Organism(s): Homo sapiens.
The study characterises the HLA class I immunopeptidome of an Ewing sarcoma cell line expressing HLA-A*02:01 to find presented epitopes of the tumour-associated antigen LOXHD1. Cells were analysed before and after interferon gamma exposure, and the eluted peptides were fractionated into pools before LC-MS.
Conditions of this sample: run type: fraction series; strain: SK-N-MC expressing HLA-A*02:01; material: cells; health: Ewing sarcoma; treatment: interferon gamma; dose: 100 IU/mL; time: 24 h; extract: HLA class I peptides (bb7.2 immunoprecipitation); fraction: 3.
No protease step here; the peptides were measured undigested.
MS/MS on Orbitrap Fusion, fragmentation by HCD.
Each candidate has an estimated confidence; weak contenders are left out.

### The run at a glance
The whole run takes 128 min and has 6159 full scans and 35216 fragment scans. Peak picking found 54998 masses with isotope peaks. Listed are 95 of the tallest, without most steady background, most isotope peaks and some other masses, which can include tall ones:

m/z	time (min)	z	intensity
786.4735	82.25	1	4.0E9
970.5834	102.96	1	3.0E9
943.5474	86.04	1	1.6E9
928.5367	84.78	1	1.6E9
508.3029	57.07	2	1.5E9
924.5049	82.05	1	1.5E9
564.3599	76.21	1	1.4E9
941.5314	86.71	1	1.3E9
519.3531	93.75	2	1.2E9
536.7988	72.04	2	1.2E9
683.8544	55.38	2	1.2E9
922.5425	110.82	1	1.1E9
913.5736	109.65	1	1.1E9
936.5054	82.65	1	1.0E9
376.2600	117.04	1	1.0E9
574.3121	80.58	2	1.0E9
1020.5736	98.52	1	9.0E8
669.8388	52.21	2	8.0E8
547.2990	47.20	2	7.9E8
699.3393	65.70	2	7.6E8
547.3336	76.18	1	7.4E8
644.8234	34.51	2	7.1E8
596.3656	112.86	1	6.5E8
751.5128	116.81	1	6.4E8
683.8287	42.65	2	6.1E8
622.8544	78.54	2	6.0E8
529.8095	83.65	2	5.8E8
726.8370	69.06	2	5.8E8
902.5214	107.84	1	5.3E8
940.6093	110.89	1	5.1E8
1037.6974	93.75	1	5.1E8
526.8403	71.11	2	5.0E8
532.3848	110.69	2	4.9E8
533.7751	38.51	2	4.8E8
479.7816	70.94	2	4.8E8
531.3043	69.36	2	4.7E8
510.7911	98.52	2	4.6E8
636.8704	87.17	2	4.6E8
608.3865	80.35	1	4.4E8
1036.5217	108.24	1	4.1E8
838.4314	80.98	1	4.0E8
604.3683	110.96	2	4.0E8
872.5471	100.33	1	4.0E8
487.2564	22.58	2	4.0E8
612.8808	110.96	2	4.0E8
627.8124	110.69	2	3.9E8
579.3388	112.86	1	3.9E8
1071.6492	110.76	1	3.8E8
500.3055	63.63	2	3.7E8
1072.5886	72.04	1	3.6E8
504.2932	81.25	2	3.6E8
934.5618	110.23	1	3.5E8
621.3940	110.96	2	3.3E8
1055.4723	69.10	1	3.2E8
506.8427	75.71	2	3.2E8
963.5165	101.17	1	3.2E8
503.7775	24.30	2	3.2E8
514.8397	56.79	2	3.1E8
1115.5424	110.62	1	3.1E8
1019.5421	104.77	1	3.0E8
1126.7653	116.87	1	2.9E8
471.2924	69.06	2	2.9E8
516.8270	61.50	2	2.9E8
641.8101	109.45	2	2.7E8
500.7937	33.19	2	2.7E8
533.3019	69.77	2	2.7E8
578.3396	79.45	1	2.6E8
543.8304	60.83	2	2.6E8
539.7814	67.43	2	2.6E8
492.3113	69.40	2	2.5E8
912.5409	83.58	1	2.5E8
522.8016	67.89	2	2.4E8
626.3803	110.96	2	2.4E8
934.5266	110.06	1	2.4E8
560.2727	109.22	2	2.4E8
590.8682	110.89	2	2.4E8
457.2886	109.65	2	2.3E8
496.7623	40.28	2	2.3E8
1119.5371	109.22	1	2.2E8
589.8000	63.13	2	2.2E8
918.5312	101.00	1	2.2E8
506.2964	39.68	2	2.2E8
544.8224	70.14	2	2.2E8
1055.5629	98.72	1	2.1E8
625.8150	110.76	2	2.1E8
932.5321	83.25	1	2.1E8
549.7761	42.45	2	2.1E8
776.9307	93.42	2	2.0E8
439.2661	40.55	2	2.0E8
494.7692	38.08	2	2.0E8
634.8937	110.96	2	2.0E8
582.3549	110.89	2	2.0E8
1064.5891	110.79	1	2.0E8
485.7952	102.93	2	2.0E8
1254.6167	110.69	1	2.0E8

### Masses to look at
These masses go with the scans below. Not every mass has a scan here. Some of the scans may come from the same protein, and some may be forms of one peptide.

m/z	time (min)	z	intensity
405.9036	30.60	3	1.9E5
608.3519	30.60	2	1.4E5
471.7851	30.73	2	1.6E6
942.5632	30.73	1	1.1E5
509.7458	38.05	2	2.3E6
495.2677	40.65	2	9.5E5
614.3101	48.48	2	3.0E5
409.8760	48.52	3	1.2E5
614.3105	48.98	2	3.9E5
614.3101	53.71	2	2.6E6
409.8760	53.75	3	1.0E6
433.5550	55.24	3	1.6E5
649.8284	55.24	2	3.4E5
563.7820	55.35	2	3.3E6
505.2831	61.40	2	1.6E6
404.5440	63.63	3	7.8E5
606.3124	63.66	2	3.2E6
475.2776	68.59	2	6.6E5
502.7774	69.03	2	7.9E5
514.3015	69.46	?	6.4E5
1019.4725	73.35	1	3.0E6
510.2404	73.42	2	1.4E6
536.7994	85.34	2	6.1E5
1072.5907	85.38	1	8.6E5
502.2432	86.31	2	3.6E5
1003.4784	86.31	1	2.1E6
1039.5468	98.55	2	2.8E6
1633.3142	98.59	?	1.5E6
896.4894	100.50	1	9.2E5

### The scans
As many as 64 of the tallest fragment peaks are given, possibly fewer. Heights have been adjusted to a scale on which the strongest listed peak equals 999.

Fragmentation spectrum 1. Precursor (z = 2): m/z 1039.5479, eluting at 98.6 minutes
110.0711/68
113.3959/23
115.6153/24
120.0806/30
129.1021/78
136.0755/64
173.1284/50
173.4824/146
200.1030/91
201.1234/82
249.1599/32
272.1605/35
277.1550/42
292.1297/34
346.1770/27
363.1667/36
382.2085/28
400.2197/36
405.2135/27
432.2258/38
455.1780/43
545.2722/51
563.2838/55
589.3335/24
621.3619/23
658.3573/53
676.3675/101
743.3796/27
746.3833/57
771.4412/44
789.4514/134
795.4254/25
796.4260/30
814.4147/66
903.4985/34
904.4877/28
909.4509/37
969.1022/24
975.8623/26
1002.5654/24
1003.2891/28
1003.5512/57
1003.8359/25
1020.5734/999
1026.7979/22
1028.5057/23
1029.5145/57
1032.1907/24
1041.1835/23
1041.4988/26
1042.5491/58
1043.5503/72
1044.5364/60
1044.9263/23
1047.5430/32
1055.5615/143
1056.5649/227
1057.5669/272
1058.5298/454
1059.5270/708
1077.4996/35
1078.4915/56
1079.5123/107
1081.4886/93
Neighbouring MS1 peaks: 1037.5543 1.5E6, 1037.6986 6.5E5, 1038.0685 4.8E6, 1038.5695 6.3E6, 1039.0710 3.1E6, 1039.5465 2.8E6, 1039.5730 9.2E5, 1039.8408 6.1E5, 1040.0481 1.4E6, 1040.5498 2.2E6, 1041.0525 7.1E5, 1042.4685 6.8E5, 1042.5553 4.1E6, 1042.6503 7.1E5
Fragment assignments: none
Match: none found

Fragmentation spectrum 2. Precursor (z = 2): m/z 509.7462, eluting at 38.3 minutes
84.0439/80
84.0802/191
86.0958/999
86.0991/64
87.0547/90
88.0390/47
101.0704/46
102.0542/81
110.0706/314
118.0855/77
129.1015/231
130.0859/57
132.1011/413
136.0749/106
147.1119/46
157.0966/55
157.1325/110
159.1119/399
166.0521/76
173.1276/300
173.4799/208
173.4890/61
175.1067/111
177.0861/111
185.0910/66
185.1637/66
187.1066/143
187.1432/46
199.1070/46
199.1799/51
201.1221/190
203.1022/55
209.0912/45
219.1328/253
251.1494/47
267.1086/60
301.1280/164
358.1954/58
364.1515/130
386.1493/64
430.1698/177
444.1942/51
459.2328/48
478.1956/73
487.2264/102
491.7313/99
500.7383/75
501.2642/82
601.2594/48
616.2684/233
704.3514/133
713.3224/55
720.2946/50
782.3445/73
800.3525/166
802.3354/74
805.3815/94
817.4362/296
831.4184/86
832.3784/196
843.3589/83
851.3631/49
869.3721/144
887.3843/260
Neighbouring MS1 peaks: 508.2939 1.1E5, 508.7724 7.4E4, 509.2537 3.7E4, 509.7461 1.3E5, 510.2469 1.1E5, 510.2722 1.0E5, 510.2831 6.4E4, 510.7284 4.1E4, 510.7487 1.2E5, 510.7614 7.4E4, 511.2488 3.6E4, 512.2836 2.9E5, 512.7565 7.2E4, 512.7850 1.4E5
Fragment assignments: y1 (132.1011); y2 (219.1328); y7 (832.3784); b2 (187.1066); b4 (487.2264); b5 (616.2684); b6 (713.3224); b7 (800.3525); b8 (887.3843); b8++ (444.1942); y2-H2O (201.1221); b7-H2O (782.3445); b8-H2O (869.3721); a2 (159.1119); a4 (459.2328); precursor-H2O++ (500.7383); int PS-CO (157.0966); int PS (185.0910); int HE (267.1086); int YH (301.1280); int YHE (430.1698); imm E-H2O (84.0439); imm L/I (86.0958); imm E (102.0542); imm H (110.0706); imm Y (136.0749)
Match: SVYHEPSSI
Conf.: 99%
Alternative assignments: none in contention
Protein: Hyccin (HYCC1, Q9BYI3)

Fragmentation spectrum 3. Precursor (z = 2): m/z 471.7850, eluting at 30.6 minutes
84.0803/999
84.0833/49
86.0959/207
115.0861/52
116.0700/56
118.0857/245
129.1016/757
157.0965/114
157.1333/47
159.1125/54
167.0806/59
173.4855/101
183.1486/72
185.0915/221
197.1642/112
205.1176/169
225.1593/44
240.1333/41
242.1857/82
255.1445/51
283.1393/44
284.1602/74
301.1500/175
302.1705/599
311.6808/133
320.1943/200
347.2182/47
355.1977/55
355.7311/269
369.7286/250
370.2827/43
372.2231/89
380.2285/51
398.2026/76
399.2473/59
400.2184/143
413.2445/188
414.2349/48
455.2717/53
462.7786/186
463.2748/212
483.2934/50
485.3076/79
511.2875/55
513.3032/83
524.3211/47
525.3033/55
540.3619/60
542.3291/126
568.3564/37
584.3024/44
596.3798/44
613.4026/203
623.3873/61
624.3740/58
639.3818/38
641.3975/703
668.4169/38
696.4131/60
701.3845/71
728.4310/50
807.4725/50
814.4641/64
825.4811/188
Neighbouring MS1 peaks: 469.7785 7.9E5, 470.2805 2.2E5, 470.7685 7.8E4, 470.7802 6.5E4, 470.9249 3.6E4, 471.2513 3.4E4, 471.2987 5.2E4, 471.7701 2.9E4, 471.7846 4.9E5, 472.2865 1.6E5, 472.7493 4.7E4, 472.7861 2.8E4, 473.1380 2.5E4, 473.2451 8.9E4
Fragment assignments: y1 (118.0857); y2 (205.1176); y3 (302.1705); y7 (701.3845); y8 (814.4641); b2 (242.1857); b3 (370.2827); b5 (542.3291); b6 (641.3975); b7++ (369.7286); b8 (825.4811); b8++ (413.2445); y3-H2O (284.1602); b2-NH3 (225.1593); b5-H2O (524.3211); b5-NH3 (525.3033); b6-H2O (623.3873); b6-NH3 (624.3740); b8-H2O (807.4725); a6 (613.4026); precursor-H2O++ (462.7786); precursor-NH3++ (463.2748); int PS-CO (157.0965); int PS-H2O (167.0806); int PS (185.0915); int KGD (301.1500); int KGDV (400.2184); int IKGD (414.2349); imm K-NH3 (84.0803); imm L/I (86.0959)
Match: KIKGDVPSV
Conf.: 99%
Alternative assignments: none in contention
Protein: Neuroblast differentiation-associated protein AHNAK (AHNAK, Q09666)

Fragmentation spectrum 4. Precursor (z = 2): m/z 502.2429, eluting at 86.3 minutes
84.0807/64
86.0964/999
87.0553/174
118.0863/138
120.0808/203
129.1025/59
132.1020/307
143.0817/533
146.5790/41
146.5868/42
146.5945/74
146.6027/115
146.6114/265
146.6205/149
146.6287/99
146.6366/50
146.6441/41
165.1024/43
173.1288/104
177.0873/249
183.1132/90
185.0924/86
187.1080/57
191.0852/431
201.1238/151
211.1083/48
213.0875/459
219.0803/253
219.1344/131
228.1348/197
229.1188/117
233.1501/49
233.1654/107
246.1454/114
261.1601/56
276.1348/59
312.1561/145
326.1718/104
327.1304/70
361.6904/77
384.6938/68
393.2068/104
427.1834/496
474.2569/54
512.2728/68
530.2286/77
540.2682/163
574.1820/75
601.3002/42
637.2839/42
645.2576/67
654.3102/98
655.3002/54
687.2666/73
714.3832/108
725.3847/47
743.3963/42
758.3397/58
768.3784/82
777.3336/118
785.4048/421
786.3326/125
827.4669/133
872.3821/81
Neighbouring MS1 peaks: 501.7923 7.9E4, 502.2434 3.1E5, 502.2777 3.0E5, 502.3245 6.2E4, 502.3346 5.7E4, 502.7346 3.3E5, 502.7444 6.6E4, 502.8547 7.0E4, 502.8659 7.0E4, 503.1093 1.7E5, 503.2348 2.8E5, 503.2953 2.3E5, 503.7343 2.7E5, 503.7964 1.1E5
Fragment assignments: y1 (132.1020); y2 (246.1454); y4 (474.2569); y7 (785.4048); b2 (219.0803); b5 (530.2286); b6 (645.2576); b7 (758.3397); b8 (872.3821); y2-H2O (228.1348); y2-NH3 (229.1188); y7-NH3 (768.3784); a2 (191.0852); int PDV (312.1561); int PDVD (427.1834); int PDVDL (540.2682); int PDVDLN (654.3102); imm L/I (86.0964); imm N (87.0553)
Match: SMPDVDLNL
Conf.: 99%
Alternative assignments: none in contention
Protein: Neuroblast differentiation-associated protein AHNAK (AHNAK, Q09666)

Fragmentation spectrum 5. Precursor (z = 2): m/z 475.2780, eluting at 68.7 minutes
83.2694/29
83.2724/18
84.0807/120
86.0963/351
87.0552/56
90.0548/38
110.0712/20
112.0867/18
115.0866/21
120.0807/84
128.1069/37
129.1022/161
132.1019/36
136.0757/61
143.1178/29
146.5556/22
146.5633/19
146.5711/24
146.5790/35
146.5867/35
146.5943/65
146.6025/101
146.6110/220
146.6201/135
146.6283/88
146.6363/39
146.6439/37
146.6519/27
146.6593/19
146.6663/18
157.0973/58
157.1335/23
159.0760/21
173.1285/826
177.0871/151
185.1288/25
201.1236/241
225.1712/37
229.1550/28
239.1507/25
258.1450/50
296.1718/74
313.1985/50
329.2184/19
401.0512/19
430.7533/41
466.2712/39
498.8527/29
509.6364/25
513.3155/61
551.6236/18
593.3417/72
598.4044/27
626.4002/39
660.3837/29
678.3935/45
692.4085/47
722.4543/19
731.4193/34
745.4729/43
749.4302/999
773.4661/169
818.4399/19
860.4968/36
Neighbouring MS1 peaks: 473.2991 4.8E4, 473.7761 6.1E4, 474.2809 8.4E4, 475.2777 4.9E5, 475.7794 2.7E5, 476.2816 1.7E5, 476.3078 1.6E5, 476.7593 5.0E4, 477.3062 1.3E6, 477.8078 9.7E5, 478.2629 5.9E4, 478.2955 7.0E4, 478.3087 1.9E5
Fragment assignments: y1 (90.0548); y2 (177.0871); y5 (593.3417); y6 (692.4085); y7 (749.4302); b2 (201.1236); b3 (258.1450); b5 (513.3155); b6 (626.4002); b7 (773.4661); b8 (860.4968); b8++ (430.7533); y2-H2O (159.0760); y7-H2O (731.4193); a2 (173.1285); a6 (598.4044); a7 (745.4729); precursor-H2O++ (466.2712); int GV-CO (129.1022); int GV (157.0973); int GVR (313.1985); imm L/I (86.0963); imm R-NH3 (112.0867); imm F (120.0807)
Match: SLGVRIFSA
Conf.: 99%
Alternative assignments: none in contention
Protein: Eukaryotic translation initiation factor 5B (EIF5B, O60841)

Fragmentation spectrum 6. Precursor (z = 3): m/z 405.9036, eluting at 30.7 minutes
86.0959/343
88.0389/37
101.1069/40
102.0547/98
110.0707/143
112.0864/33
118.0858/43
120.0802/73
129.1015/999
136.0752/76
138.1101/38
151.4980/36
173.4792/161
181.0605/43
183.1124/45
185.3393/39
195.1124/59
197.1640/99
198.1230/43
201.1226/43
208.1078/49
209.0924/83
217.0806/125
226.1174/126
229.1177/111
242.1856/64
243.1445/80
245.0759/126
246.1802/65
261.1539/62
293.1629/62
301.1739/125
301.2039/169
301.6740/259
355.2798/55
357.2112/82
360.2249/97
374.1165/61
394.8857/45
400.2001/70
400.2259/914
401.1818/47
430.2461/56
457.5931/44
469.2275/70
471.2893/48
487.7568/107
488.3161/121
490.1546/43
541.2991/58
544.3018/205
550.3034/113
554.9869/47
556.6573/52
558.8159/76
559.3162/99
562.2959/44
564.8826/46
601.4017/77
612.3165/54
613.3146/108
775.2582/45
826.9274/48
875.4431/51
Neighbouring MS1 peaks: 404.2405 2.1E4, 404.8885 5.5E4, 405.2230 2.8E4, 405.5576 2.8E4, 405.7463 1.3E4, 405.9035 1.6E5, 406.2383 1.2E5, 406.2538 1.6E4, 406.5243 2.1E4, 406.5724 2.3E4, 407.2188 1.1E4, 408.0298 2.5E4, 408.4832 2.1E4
Fragment assignments: y1 (118.0858); y2 (246.1802); y3 (360.2249); y4 (488.3161); y5 (601.4017); y5++ (301.2039); y7++ (430.2461); y8++ (487.7568); y9++ (544.3018); b2 (242.1856); b3 (357.2112); y4-NH3 (471.2893); b4-NH3 (469.2275); b9-NH3++ (541.2991); a1 (101.1069); precursor-NH3+++ (400.2259); int DEE (374.1165); imm L/I (86.0959); imm D (88.0389); imm E (102.0547)
Match: KLDEELKNKV
Conf.: 99%
Alternative assignments: none in contention
Protein: Ubiquitin carboxyl-terminal hydrolase 16 (USP16, Q9Y5T5)

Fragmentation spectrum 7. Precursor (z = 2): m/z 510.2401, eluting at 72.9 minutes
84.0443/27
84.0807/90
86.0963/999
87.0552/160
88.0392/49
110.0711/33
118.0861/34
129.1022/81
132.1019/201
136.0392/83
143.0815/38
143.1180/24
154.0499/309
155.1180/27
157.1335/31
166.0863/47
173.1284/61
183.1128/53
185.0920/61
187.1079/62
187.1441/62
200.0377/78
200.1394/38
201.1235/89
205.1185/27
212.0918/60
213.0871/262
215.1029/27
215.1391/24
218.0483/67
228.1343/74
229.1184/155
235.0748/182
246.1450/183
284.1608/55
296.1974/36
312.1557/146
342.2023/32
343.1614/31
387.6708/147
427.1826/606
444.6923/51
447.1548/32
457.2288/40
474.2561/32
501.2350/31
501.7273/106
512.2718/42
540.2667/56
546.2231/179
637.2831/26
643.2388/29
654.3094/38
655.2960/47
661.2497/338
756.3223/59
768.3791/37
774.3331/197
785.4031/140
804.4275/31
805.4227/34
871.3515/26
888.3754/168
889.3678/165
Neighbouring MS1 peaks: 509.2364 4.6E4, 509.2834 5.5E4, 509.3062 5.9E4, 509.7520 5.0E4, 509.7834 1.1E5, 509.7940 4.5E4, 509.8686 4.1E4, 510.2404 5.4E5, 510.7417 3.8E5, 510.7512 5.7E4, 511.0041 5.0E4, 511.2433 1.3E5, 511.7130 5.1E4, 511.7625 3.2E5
Relative to scan 4, the neutral mass is about 15.99 Da heavier. Shared peaks include scan 4's y1, y2, y4 and y7. Shifted by that mass: that scan's b2 to 235.0748, b5 to 546.2231, b6 to 661.2497, b7 to 774.3331, b8 to 888.3754.
Fragment assignments: y1 (132.1019); y2 (246.1450); y4 (474.2561); y7 (785.4031); b2 (235.0748); b4 (447.1548); b5 (546.2231); b6 (661.2497); b7 (774.3331); b8 (888.3754); y2-H2O (228.1343); y2-NH3 (229.1184); y3-NH3 (342.2023); y4-NH3 (457.2288); y7-NH3 (768.3791); b6-H2O (643.2388); b7-H2O (756.3223); b8-NH3 (871.3515); precursor-H2O++ (501.2350); precursor-NH3++ (501.7273); int PD-CO (185.0920); int DV-CO (187.1079); int PD (213.0871); int DV (215.1029); int PDV (312.1557); int DLN (343.1614); int PDVD (427.1826); int PDVDL (540.2667); int PDVDLN (654.3094); imm L/I (86.0963); imm N (87.0552); imm D (88.0392)
Match: SM(ox)PDVDLNL
Conf.: 99%
Alternative assignments: none in contention
Protein: Neuroblast differentiation-associated protein AHNAK (AHNAK, Q09666)

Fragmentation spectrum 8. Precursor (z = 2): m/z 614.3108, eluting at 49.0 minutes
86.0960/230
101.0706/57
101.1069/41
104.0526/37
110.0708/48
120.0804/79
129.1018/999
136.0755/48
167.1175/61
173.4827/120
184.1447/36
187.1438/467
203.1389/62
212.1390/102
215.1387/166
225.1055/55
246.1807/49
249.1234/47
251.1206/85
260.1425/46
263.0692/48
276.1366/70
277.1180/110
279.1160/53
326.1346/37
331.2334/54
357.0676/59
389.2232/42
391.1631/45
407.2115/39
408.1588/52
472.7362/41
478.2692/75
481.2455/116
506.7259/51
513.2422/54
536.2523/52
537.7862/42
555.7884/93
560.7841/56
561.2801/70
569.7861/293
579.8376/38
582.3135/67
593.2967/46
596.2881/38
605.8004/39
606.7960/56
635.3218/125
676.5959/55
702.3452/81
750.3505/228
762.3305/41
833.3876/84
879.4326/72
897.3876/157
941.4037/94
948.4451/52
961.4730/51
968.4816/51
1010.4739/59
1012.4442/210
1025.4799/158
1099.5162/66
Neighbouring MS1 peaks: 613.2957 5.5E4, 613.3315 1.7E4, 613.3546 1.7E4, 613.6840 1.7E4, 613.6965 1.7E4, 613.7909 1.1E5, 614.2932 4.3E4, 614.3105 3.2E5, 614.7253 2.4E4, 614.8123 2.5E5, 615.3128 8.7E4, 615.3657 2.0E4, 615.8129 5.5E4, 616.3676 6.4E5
Fragment assignments: y2 (203.1389); y3 (331.2334); y4 (478.2692); y5 (593.2967); y8 (968.4816); y9 (1099.5162); b2 (260.1425); b3 (407.2115); b4 (536.2523); b5 (635.3218); b6 (750.3505); b7 (897.3876); b8 (1025.4799); b8++ (513.2422); b9++ (569.7861); b7-CH4SO (833.3876); b9-H2O++ (560.7841); a1 (101.1069); precursor-CH4SO++ (582.3135); precursor-NH3++ (605.8004); int M(ox)KI (389.2232); int DM(ox)K (391.1631); int MFE (408.1588); imm L/I (86.0960); imm M (104.0526); imm F (120.0804)
Match: KMFEVDM(ox)KIA
Conf.: 99%
Alternative assignments: none in contention
Protein: Poly(A) polymerase alpha (PAPOLA, P51003)

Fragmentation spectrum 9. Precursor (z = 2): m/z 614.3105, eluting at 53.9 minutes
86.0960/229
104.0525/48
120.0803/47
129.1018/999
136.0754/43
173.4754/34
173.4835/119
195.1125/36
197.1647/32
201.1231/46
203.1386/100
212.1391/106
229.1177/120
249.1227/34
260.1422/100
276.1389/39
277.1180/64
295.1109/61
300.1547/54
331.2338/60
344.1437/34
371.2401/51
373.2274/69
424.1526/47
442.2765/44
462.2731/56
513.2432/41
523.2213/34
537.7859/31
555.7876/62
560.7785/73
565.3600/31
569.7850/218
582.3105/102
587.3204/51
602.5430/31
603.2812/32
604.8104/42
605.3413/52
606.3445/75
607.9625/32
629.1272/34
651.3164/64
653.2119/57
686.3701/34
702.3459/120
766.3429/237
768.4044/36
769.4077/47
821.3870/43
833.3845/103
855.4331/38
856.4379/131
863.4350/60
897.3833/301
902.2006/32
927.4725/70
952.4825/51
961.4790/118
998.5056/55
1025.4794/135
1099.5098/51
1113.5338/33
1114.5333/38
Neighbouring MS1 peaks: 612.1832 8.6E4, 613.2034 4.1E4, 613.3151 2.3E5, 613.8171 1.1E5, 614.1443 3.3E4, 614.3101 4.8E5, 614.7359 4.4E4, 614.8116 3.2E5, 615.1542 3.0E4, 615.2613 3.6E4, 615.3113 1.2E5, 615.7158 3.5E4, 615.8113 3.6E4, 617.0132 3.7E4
The same precursor as scan 8, but 5 min later. A modification may sit on another residue here, which would move the fragments between the two sites. Recurring here: that scan's b7, b8, b8++, b9++, y2, y3 and y9.
Fragment assignments: y2 (203.1386); y3 (331.2338); y4 (462.2731); y8 (952.4825); y9 (1099.5098); b2 (276.1389); b5 (651.3164); b6 (766.3429); b7 (897.3833); b8 (1025.4794); b8++ (513.2432); b9++ (569.7850); b2-CH4SO (212.1391); b5-CH4SO (587.3204); b6-CH4SO (702.3459); b7-CH4SO (833.3845); b8-CH4SO (961.4790); b9-H2O++ (560.7785); precursor-CH4SO++ (582.3105); int EVD (344.1437); int MKI (373.2274); int M(ox)FE (424.1526); int M(ox)FEV (523.2213); imm L/I (86.0960); imm M (104.0525); imm F (120.0803)
Match: KM(ox)FEVDMKIA
Conf.: 99%
Alternative assignments: none in contention
Protein: Poly(A) polymerase alpha (PAPOLA, P51003)

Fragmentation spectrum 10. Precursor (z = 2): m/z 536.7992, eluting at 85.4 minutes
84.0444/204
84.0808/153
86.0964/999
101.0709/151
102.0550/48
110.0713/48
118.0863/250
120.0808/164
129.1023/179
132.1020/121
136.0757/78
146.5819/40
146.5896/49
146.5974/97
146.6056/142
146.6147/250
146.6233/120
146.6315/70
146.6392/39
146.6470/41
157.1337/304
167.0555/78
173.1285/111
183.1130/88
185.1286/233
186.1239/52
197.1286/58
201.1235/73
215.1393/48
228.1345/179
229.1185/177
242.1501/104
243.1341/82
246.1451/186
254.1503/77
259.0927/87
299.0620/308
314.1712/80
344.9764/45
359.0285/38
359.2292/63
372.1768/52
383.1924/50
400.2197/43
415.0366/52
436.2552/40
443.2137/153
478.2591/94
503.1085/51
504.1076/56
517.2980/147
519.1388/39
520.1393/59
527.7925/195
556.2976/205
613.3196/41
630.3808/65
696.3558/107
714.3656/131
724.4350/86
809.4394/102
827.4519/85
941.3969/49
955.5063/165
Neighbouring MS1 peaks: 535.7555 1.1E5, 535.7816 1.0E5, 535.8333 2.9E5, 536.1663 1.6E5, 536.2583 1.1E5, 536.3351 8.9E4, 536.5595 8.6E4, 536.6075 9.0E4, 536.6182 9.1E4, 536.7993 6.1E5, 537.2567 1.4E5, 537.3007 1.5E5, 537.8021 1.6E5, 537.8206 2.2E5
Fragment assignments: y1 (118.0863); y2 (246.1451); y3 (359.2292); y5 (517.2980); y6 (630.3808); b2 (185.1286); b3 (314.1712); b4 (443.2137); b5 (556.2976); b6 (613.3196); b7 (714.3656); b8 (827.4519); b9 (955.5063); y2-H2O (228.1345); y2-NH3 (229.1185); b7-H2O (696.3558); b8-H2O (809.4394); a2 (157.1337); precursor-H2O++ (527.7925); int TL-H2O (197.1286); int TL (215.1393); int LQ (242.1501); int LE (243.1341); int EE (259.0927); int LEE (372.1768); int GTLQ (400.2197); imm E-H2O (84.0444); imm L/I (86.0964); imm Q (101.0709); imm E (102.0550)
Match: ALEELGTLQV
Conf.: 99%
Alternative assignments: none in contention
Protein: Hepatoma-derived growth factor-related protein 2 (HDGFL2, Q7Z4V5)

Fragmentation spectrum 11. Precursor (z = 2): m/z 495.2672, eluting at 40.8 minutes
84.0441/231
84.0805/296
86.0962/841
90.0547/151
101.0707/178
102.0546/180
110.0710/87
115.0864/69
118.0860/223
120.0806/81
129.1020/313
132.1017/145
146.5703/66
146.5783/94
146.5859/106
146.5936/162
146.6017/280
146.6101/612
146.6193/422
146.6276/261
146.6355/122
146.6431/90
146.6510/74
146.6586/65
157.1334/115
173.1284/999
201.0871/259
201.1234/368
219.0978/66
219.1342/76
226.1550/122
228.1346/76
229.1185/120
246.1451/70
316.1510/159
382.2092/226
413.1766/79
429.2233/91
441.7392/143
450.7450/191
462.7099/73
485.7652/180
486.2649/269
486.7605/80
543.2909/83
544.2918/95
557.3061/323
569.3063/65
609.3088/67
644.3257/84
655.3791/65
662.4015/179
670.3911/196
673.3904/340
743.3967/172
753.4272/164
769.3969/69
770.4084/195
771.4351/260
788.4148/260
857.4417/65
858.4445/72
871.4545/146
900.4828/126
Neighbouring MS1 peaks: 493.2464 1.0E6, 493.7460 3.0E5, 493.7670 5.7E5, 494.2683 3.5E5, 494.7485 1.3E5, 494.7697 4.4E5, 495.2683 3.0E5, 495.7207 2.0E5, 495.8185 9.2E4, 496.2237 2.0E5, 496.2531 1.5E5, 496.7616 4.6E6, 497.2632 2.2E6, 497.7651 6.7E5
Fragment assignments: y1 (90.0547); y2 (219.0978); b5 (557.3061); b6 (670.3911); b7 (771.4351); b8 (900.4828); b8++ (450.7450); y2-H2O (201.0871); b7-H2O (753.4272); b8-H2O++ (441.7392); a2 (157.1334); precursor-H2O++ (486.2649); imm E-H2O (84.0441); imm L/I (86.0962); imm E (102.0546)
Match: ALRTDLTEA
Conf.: 75%
Alternative assignments: none in contention
Protein: Homeobox protein aristaless-like 3 (ALX3, O95076), if the peptide is right

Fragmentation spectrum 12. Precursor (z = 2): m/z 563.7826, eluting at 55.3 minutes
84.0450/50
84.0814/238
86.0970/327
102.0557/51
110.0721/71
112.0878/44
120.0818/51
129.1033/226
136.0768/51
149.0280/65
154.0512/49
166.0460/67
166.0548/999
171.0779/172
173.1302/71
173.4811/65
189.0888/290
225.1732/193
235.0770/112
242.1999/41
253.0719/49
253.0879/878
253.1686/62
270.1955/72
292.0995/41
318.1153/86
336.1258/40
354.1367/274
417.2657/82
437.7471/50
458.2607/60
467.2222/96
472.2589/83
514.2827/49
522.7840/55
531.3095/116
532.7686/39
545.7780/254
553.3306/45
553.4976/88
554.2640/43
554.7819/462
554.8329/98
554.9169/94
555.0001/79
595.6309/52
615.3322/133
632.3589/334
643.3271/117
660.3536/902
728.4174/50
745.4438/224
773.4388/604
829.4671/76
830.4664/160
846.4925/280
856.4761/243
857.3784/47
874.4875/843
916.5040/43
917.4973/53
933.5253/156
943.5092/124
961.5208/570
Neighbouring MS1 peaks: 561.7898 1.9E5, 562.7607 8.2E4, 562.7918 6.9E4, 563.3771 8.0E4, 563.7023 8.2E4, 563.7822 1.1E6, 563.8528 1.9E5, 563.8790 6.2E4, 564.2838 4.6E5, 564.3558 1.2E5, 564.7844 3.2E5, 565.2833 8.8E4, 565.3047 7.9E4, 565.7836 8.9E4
Fragment assignments: y1 (166.0548); y2 (253.0879); y3 (354.1367); y4 (467.2222); y8 (857.3784); b2 (270.1955); b3 (417.2657); b5 (531.3095); b6 (660.3536); b7 (773.4388); b8 (874.4875); b8++ (437.7471); b9 (961.5208); y2-CH4SO (189.0888); y2-H2O (235.0770); y3-H2O (336.1258); b2-NH3 (253.1686); b5-NH3 (514.2827); b6-NH3 (643.3271); b8-H2O (856.4761); b9-H2O (943.5092); b9-H2O++ (472.2589); a2 (242.1999); a6 (632.3589); a7 (745.4438); a8 (846.4925); a9 (933.5253); precursor-H2O++ (554.7819); imm E-H2O (84.0450); imm L/I (86.0970); imm E (102.0557); imm R-NH3 (112.0878); imm F (120.0818)
Match: RIFGGELTSM(ox)
Conf.: 99%
Alternative assignments: none in contention
Protein: Ubiquitin carboxyl-terminal hydrolase 16 (USP16, Q9Y5T5)

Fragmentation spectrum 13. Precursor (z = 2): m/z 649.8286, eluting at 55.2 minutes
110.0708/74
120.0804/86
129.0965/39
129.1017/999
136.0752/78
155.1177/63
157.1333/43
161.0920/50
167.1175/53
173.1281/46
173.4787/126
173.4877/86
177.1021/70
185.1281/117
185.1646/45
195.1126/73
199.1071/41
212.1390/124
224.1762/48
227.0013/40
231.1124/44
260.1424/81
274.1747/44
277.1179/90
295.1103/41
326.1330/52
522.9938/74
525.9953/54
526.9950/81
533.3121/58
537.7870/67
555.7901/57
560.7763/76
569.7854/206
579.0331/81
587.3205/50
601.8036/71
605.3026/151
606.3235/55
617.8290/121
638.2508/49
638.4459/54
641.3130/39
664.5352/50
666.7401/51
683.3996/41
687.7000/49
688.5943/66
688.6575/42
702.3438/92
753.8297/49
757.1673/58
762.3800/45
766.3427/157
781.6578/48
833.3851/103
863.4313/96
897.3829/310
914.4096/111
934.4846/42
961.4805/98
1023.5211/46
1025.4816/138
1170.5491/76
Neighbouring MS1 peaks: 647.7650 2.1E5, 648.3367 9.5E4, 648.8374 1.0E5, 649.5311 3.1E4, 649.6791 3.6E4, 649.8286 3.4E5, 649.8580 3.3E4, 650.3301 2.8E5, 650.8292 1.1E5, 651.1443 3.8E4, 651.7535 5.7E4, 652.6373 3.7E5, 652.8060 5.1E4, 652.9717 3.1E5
Against scan 8, the neutral mass is about 71.04 Da heavier. The peaks in common include scan 8's b7, b8 and b9++. Shifted by that mass: that scan's y2 to 274.1747 (y3 here), y9 to 1170.5491 (y10 here).
Fragment assignments: y2 (161.0920); y3 (274.1747); y5 (533.3121); y9 (1023.5211); y10 (1170.5491); b6 (766.3427); b7 (897.3829); b8 (1025.4816); b9++ (569.7854); b10++ (605.3026); b2-CH4SO (212.1390); b5-CH4SO (587.3205); b6-CH4SO (702.3438); b7-CH4SO (833.3851); b8-CH4SO (961.4805); b9-H2O++ (560.7763); precursor-CH4SO++ (617.8290); precursor-NH3++ (641.3130); imm F (120.0804)
Match: KM(ox)FEVDMKIAA
Conf.: 99%
Alternative assignments: none in contention
Protein: Poly(A) polymerase alpha (PAPOLA, P51003)

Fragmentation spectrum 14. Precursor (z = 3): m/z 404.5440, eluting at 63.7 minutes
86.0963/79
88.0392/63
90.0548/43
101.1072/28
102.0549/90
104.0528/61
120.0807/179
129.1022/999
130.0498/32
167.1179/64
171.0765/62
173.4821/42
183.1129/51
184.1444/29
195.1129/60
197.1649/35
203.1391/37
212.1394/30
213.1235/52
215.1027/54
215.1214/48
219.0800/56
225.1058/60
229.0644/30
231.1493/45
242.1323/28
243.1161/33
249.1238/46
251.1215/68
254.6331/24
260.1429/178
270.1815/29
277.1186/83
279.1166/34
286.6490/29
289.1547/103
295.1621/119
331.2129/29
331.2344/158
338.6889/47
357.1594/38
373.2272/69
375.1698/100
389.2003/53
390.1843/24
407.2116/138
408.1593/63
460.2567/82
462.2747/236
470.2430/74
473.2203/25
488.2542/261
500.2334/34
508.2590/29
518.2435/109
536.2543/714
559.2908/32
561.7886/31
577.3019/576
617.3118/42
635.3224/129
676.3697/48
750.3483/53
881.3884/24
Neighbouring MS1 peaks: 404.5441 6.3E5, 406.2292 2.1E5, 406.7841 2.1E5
Compared with scan 9, this peptide measures about 16.00 Da lighter. Shared peaks include that scan's y2, y3 and y4. Shifted by that mass, divided by the ion's charge: that scan's b2 to 260.1429, b5 to 635.3224, b6 to 750.3483, b7 to 881.3884, b9++ to 561.7886.
Fragment assignments: y1 (90.0548); y2 (203.1391); y3 (331.2344); y4 (462.2747); y5 (577.3019); y5++ (289.1547); y6 (676.3697); y6++ (338.6889); b2 (260.1429); b3 (407.2116); b4 (536.2543); b5 (635.3224); b6 (750.3483); b7 (881.3884); b9++ (561.7886); y5-H2O (559.2908); b2-H2O (242.1323); b2-NH3 (243.1161); b3-H2O (389.2003); b3-NH3 (390.1843); b4-H2O (518.2435); b5-H2O (617.3118); a1 (101.1072); a4 (508.2590); int VD (215.1027); int FE-CO (249.1238); int MF-CO (251.1215); int FE (277.1186); int MF (279.1166); int MKI (373.2272); int DMK (375.1698); int MFE (408.1593); int DMKI (488.2542); imm L/I (86.0963); imm D (88.0392); imm E (102.0549); imm M (104.0528); imm F (120.0807)
Match: KMFEVDMKIA
Conf.: 99%
Alternative assignments: none in contention
Protein: Poly(A) polymerase alpha (PAPOLA, P51003)

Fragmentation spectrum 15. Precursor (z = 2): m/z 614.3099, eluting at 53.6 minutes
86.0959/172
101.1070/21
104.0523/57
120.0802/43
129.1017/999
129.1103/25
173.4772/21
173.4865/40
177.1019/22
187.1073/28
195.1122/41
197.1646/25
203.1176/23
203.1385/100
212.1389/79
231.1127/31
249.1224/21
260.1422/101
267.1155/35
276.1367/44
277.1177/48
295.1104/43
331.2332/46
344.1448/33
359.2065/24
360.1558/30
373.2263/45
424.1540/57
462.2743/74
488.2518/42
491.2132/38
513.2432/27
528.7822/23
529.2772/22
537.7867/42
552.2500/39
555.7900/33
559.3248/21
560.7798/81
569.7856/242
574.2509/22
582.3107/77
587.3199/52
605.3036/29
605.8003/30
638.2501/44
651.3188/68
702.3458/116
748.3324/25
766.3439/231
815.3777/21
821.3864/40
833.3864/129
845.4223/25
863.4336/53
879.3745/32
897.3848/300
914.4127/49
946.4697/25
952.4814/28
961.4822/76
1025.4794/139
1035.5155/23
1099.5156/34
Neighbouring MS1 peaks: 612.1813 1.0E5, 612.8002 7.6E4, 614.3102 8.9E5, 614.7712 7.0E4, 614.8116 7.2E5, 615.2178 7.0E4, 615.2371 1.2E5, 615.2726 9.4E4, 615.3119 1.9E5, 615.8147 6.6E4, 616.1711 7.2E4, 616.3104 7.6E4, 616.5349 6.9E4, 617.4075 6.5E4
Same precursor as scan 9 and at about the same time. Recurring here: scan 9's b8, b8++, b9++, y2, y3, y4, y8 and y9.
Fragment assignments: y2 (203.1385); y3 (331.2332); y4 (462.2743); y8 (952.4814); y9 (1099.5156); b2 (276.1367); b4 (552.2500); b5 (651.3188); b6 (766.3439); b7 (897.3848); b8 (1025.4794); b8++ (513.2432); b9++ (569.7856); y9-CH4SO (1035.5155); b2-CH4SO (212.1389); b3-CH4SO (359.2065); b4-CH4SO (488.2518); b5-CH4SO (587.3199); b6-CH4SO (702.3458); b6-H2O (748.3324); b7-CH4SO (833.3864); b7-H2O (879.3745); b8-CH4SO (961.4822); b9-H2O++ (560.7798); a1 (101.1070); precursor-CH4SO++ (582.3107); precursor-H2O++ (605.3036); precursor-NH3++ (605.8003); int FE-CO (249.1224); int MK (260.1422); int M(ox)F-CO (267.1155); int FE (277.1177); int M(ox)F (295.1104); int EVD (344.1448); int MKI (373.2263); int M(ox)FE (424.1540); int FEVD (491.2132); imm L/I (86.0959); imm M (104.0523); imm F (120.0802)
Match: KM(ox)FEVDMKIA
Conf.: 99%
Alternative assignments: none in contention
Protein: Poly(A) polymerase alpha (PAPOLA, P51003)

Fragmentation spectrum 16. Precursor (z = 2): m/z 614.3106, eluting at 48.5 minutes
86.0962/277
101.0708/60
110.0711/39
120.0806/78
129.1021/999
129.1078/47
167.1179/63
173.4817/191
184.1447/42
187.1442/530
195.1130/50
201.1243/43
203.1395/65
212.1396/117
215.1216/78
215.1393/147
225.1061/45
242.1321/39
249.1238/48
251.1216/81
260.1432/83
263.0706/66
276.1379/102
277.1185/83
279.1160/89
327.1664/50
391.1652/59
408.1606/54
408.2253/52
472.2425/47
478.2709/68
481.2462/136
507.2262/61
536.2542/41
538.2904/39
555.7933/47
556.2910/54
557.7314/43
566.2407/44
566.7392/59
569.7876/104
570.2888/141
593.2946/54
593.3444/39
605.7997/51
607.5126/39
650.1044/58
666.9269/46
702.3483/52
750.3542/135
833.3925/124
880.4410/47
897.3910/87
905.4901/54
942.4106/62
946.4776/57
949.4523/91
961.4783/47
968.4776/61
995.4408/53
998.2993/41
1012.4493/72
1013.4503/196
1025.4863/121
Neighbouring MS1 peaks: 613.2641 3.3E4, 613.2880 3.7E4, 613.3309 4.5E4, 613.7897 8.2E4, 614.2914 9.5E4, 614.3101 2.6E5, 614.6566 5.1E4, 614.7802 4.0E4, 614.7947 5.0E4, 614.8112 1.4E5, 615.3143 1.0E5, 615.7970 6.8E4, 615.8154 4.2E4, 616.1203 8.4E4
The same precursor as scan 9, but 5 min earlier. A modification may sit on another residue here, which would move the fragments between the two sites. Shared peaks include scan 9's b7, b8, b9++ and y2.
Fragment assignments: y2 (203.1395); y4 (478.2709); y5 (593.2946); y8 (968.4776); b2 (260.1432); b4 (536.2542); b6 (750.3542); b7 (897.3910); b8 (1025.4863); b9++ (569.7876); b2-H2O (242.1321); b7-CH4SO (833.3925); b8-CH4SO (961.4783); precursor-NH3++ (605.7997); int DM(ox)K (391.1652); int MFE (408.1606); int MFEV (507.2262); imm L/I (86.0962); imm F (120.0806); b9++ M+1 (570.2888)
Match: KMFEVDM(ox)KIA
Conf.: 99%
Alternative assignments: none in contention
Protein: Poly(A) polymerase alpha (PAPOLA, P51003)

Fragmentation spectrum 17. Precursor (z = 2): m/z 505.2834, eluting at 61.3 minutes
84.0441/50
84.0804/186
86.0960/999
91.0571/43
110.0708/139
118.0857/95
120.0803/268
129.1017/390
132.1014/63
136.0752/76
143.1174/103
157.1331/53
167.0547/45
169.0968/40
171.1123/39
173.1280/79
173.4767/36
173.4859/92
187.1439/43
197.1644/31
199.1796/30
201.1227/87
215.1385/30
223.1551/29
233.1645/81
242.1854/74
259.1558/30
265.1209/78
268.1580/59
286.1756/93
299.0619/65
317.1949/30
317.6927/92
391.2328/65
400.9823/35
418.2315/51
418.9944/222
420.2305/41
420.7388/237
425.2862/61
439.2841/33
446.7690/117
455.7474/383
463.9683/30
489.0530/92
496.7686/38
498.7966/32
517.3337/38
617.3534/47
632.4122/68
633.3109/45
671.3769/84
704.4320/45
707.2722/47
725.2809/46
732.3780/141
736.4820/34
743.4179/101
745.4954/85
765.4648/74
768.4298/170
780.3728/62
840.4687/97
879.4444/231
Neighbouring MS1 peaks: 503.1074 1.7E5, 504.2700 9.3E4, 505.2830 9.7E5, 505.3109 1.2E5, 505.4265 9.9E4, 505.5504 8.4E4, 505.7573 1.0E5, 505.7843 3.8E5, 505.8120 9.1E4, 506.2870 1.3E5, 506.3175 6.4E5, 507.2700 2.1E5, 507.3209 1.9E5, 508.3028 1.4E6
Fragment assignments: none
Match: unassigned

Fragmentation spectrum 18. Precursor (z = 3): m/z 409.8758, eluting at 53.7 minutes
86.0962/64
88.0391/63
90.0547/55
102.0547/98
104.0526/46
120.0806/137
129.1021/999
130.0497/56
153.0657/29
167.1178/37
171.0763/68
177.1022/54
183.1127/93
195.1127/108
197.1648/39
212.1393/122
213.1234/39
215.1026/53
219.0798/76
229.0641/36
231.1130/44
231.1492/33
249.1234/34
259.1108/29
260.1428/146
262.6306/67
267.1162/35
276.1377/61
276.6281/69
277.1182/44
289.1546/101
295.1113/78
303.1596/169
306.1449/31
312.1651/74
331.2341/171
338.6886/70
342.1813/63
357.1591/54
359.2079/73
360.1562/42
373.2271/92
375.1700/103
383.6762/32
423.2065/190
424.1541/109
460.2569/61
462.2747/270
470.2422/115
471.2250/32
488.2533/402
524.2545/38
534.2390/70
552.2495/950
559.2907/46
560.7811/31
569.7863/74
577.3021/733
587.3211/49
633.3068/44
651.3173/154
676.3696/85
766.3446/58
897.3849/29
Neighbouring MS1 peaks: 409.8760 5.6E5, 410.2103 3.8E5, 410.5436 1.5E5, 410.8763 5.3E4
The same neutral mass as scan 15, in a different charge state and at about the same time. Recurring here: scan 15's b2, b4, b5, b6, b7, b9++, y3 and y4.
Fragment assignments: y1 (90.0547); y3 (331.2341); y4 (462.2747); y5 (577.3021); y5++ (289.1546); y6 (676.3696); y6++ (338.6886); b2 (276.1377); b3 (423.2065); b4 (552.2495); b4++ (276.6281); b5 (651.3173); b6 (766.3446); b6++ (383.6762); b7 (897.3849); b9++ (569.7863); y5-H2O (559.2907); b2-CH4SO (212.1393); b2-NH3 (259.1108); b3-CH4SO (359.2079); b4-CH4SO (488.2533); b4-H2O (534.2390); b5-CH4SO (587.3211); b5-H2O (633.3068); b9-H2O++ (560.7811); a4 (524.2545); int VD (215.1026); int FE-CO (249.1234); int MK (260.1428); int M(ox)F-CO (267.1162); int FE (277.1182); int M(ox)F (295.1113); int MKI (373.2271); int DMK (375.1700); int M(ox)FE (424.1541); imm L/I (86.0962); imm D (88.0391); imm E (102.0547); imm M (104.0526); imm F (120.0806)
Match: KM(ox)FEVDMKIA
Conf.: 99%
Alternative assignments: none in contention
Protein: Poly(A) polymerase alpha (PAPOLA, P51003)

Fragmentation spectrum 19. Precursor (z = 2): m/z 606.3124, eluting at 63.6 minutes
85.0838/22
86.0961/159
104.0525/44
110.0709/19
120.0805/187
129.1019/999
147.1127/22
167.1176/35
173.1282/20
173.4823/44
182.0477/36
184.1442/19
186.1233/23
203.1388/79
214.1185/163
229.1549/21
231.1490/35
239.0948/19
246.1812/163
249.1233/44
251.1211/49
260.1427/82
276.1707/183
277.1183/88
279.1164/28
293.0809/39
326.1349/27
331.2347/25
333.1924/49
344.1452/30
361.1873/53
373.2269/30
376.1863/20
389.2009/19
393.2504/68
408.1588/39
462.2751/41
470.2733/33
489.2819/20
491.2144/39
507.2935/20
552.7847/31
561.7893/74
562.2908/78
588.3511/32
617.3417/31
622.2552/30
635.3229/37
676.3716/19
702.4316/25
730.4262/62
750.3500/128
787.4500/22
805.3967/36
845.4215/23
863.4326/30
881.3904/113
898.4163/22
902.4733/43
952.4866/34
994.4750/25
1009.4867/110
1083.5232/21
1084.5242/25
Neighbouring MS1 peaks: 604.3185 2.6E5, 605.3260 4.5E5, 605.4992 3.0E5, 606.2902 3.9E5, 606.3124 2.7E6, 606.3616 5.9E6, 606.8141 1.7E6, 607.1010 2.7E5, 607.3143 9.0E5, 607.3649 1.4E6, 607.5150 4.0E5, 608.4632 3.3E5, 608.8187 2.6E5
The same neutral mass as scan 14, in a different charge state and at about the same time. The peaks in common include that scan's b5, b6, b7, b9++, y2, y3, y4 and y6.
Fragment assignments: y2 (203.1388); y3 (331.2347); y4 (462.2751); y6 (676.3716); y8 (952.4866); y9 (1083.5232); b2 (260.1427); b5 (635.3229); b6 (750.3500); b7 (881.3904); b8 (1009.4867); b9++ (561.7893); b3-H2O (389.2009); b9-H2O++ (552.7847); int EVD-H2O (326.1349); int EVD (344.1452); int MKI (373.2269); int FEV (376.1863); int MFE (408.1588); int FEVD (491.2144); imm L/I (86.0961); imm M (104.0525); imm F (120.0805); b9++ M+1 (562.2908); y9 M+1 (1084.5242)
Match: KMFEVDMKIA
Conf.: 99%
Alternative assignments: none in contention
Protein: Poly(A) polymerase alpha (PAPOLA, P51003)

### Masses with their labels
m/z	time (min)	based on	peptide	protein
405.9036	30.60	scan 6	KLDEELKNKV	USP16
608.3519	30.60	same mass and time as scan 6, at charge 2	KLDEELKNKV	USP16
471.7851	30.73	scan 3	KIKGDVPSV	AHNAK
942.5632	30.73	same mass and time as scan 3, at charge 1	KIKGDVPSV	AHNAK
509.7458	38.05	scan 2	SVYHEPSSI	HYCC1
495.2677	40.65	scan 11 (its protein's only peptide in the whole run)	ALRTDLTEA (uncertain)	ALX3, if the peptide is right (rests on one peptide)
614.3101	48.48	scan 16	KMFEVDM(ox)KIA	PAPOLA
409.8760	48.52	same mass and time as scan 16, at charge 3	KMFEVDM(ox)KIA	PAPOLA
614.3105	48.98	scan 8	KMFEVDM(ox)KIA	PAPOLA
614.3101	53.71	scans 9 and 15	KM(ox)FEVDMKIA	PAPOLA
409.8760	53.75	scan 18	KM(ox)FEVDMKIA	PAPOLA
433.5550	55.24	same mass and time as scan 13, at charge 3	KM(ox)FEVDMKIAA	PAPOLA
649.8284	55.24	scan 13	KM(ox)FEVDMKIAA	PAPOLA
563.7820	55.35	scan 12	RIFGGELTSM(ox)	USP16
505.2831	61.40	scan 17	not assigned	-
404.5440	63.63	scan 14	KMFEVDMKIA	PAPOLA
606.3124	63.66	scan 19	KMFEVDMKIA	PAPOLA
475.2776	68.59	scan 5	SLGVRIFSA	EIF5B
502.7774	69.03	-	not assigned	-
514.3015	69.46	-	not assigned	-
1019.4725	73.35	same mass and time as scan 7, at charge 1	SM(ox)PDVDLNL	AHNAK
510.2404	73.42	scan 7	SM(ox)PDVDLNL	AHNAK
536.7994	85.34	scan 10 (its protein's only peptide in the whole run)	ALEELGTLQV	HDGFL2 (rests on one peptide)
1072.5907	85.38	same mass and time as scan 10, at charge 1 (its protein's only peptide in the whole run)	ALEELGTLQV	HDGFL2 (rests on one peptide)
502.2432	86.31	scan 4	SMPDVDLNL	AHNAK
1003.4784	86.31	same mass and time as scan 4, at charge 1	SMPDVDLNL	AHNAK
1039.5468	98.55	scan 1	not assigned	-
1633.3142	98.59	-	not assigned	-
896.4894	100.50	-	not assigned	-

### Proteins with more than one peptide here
- Scans 3, 4 and 7: 2 peptides of Neuroblast differentiation-associated protein AHNAK (AHNAK, Q09666). These scans cover residues 1324-1332 and 5207-5215 of its 5890 residues.
- Scans 6 and 12: 2 peptides of Ubiquitin carboxyl-terminal hydrolase 16 (USP16, Q9Y5T5). These scans cover residues 333-342 and 357-366 of its 823 residues.
- Scans 8, 9, 13, 14, 15, 16, 18 and 19: 2 peptides of Poly(A) polymerase alpha (PAPOLA, P51003). These scans cover residues 475-485 of its 745 residues.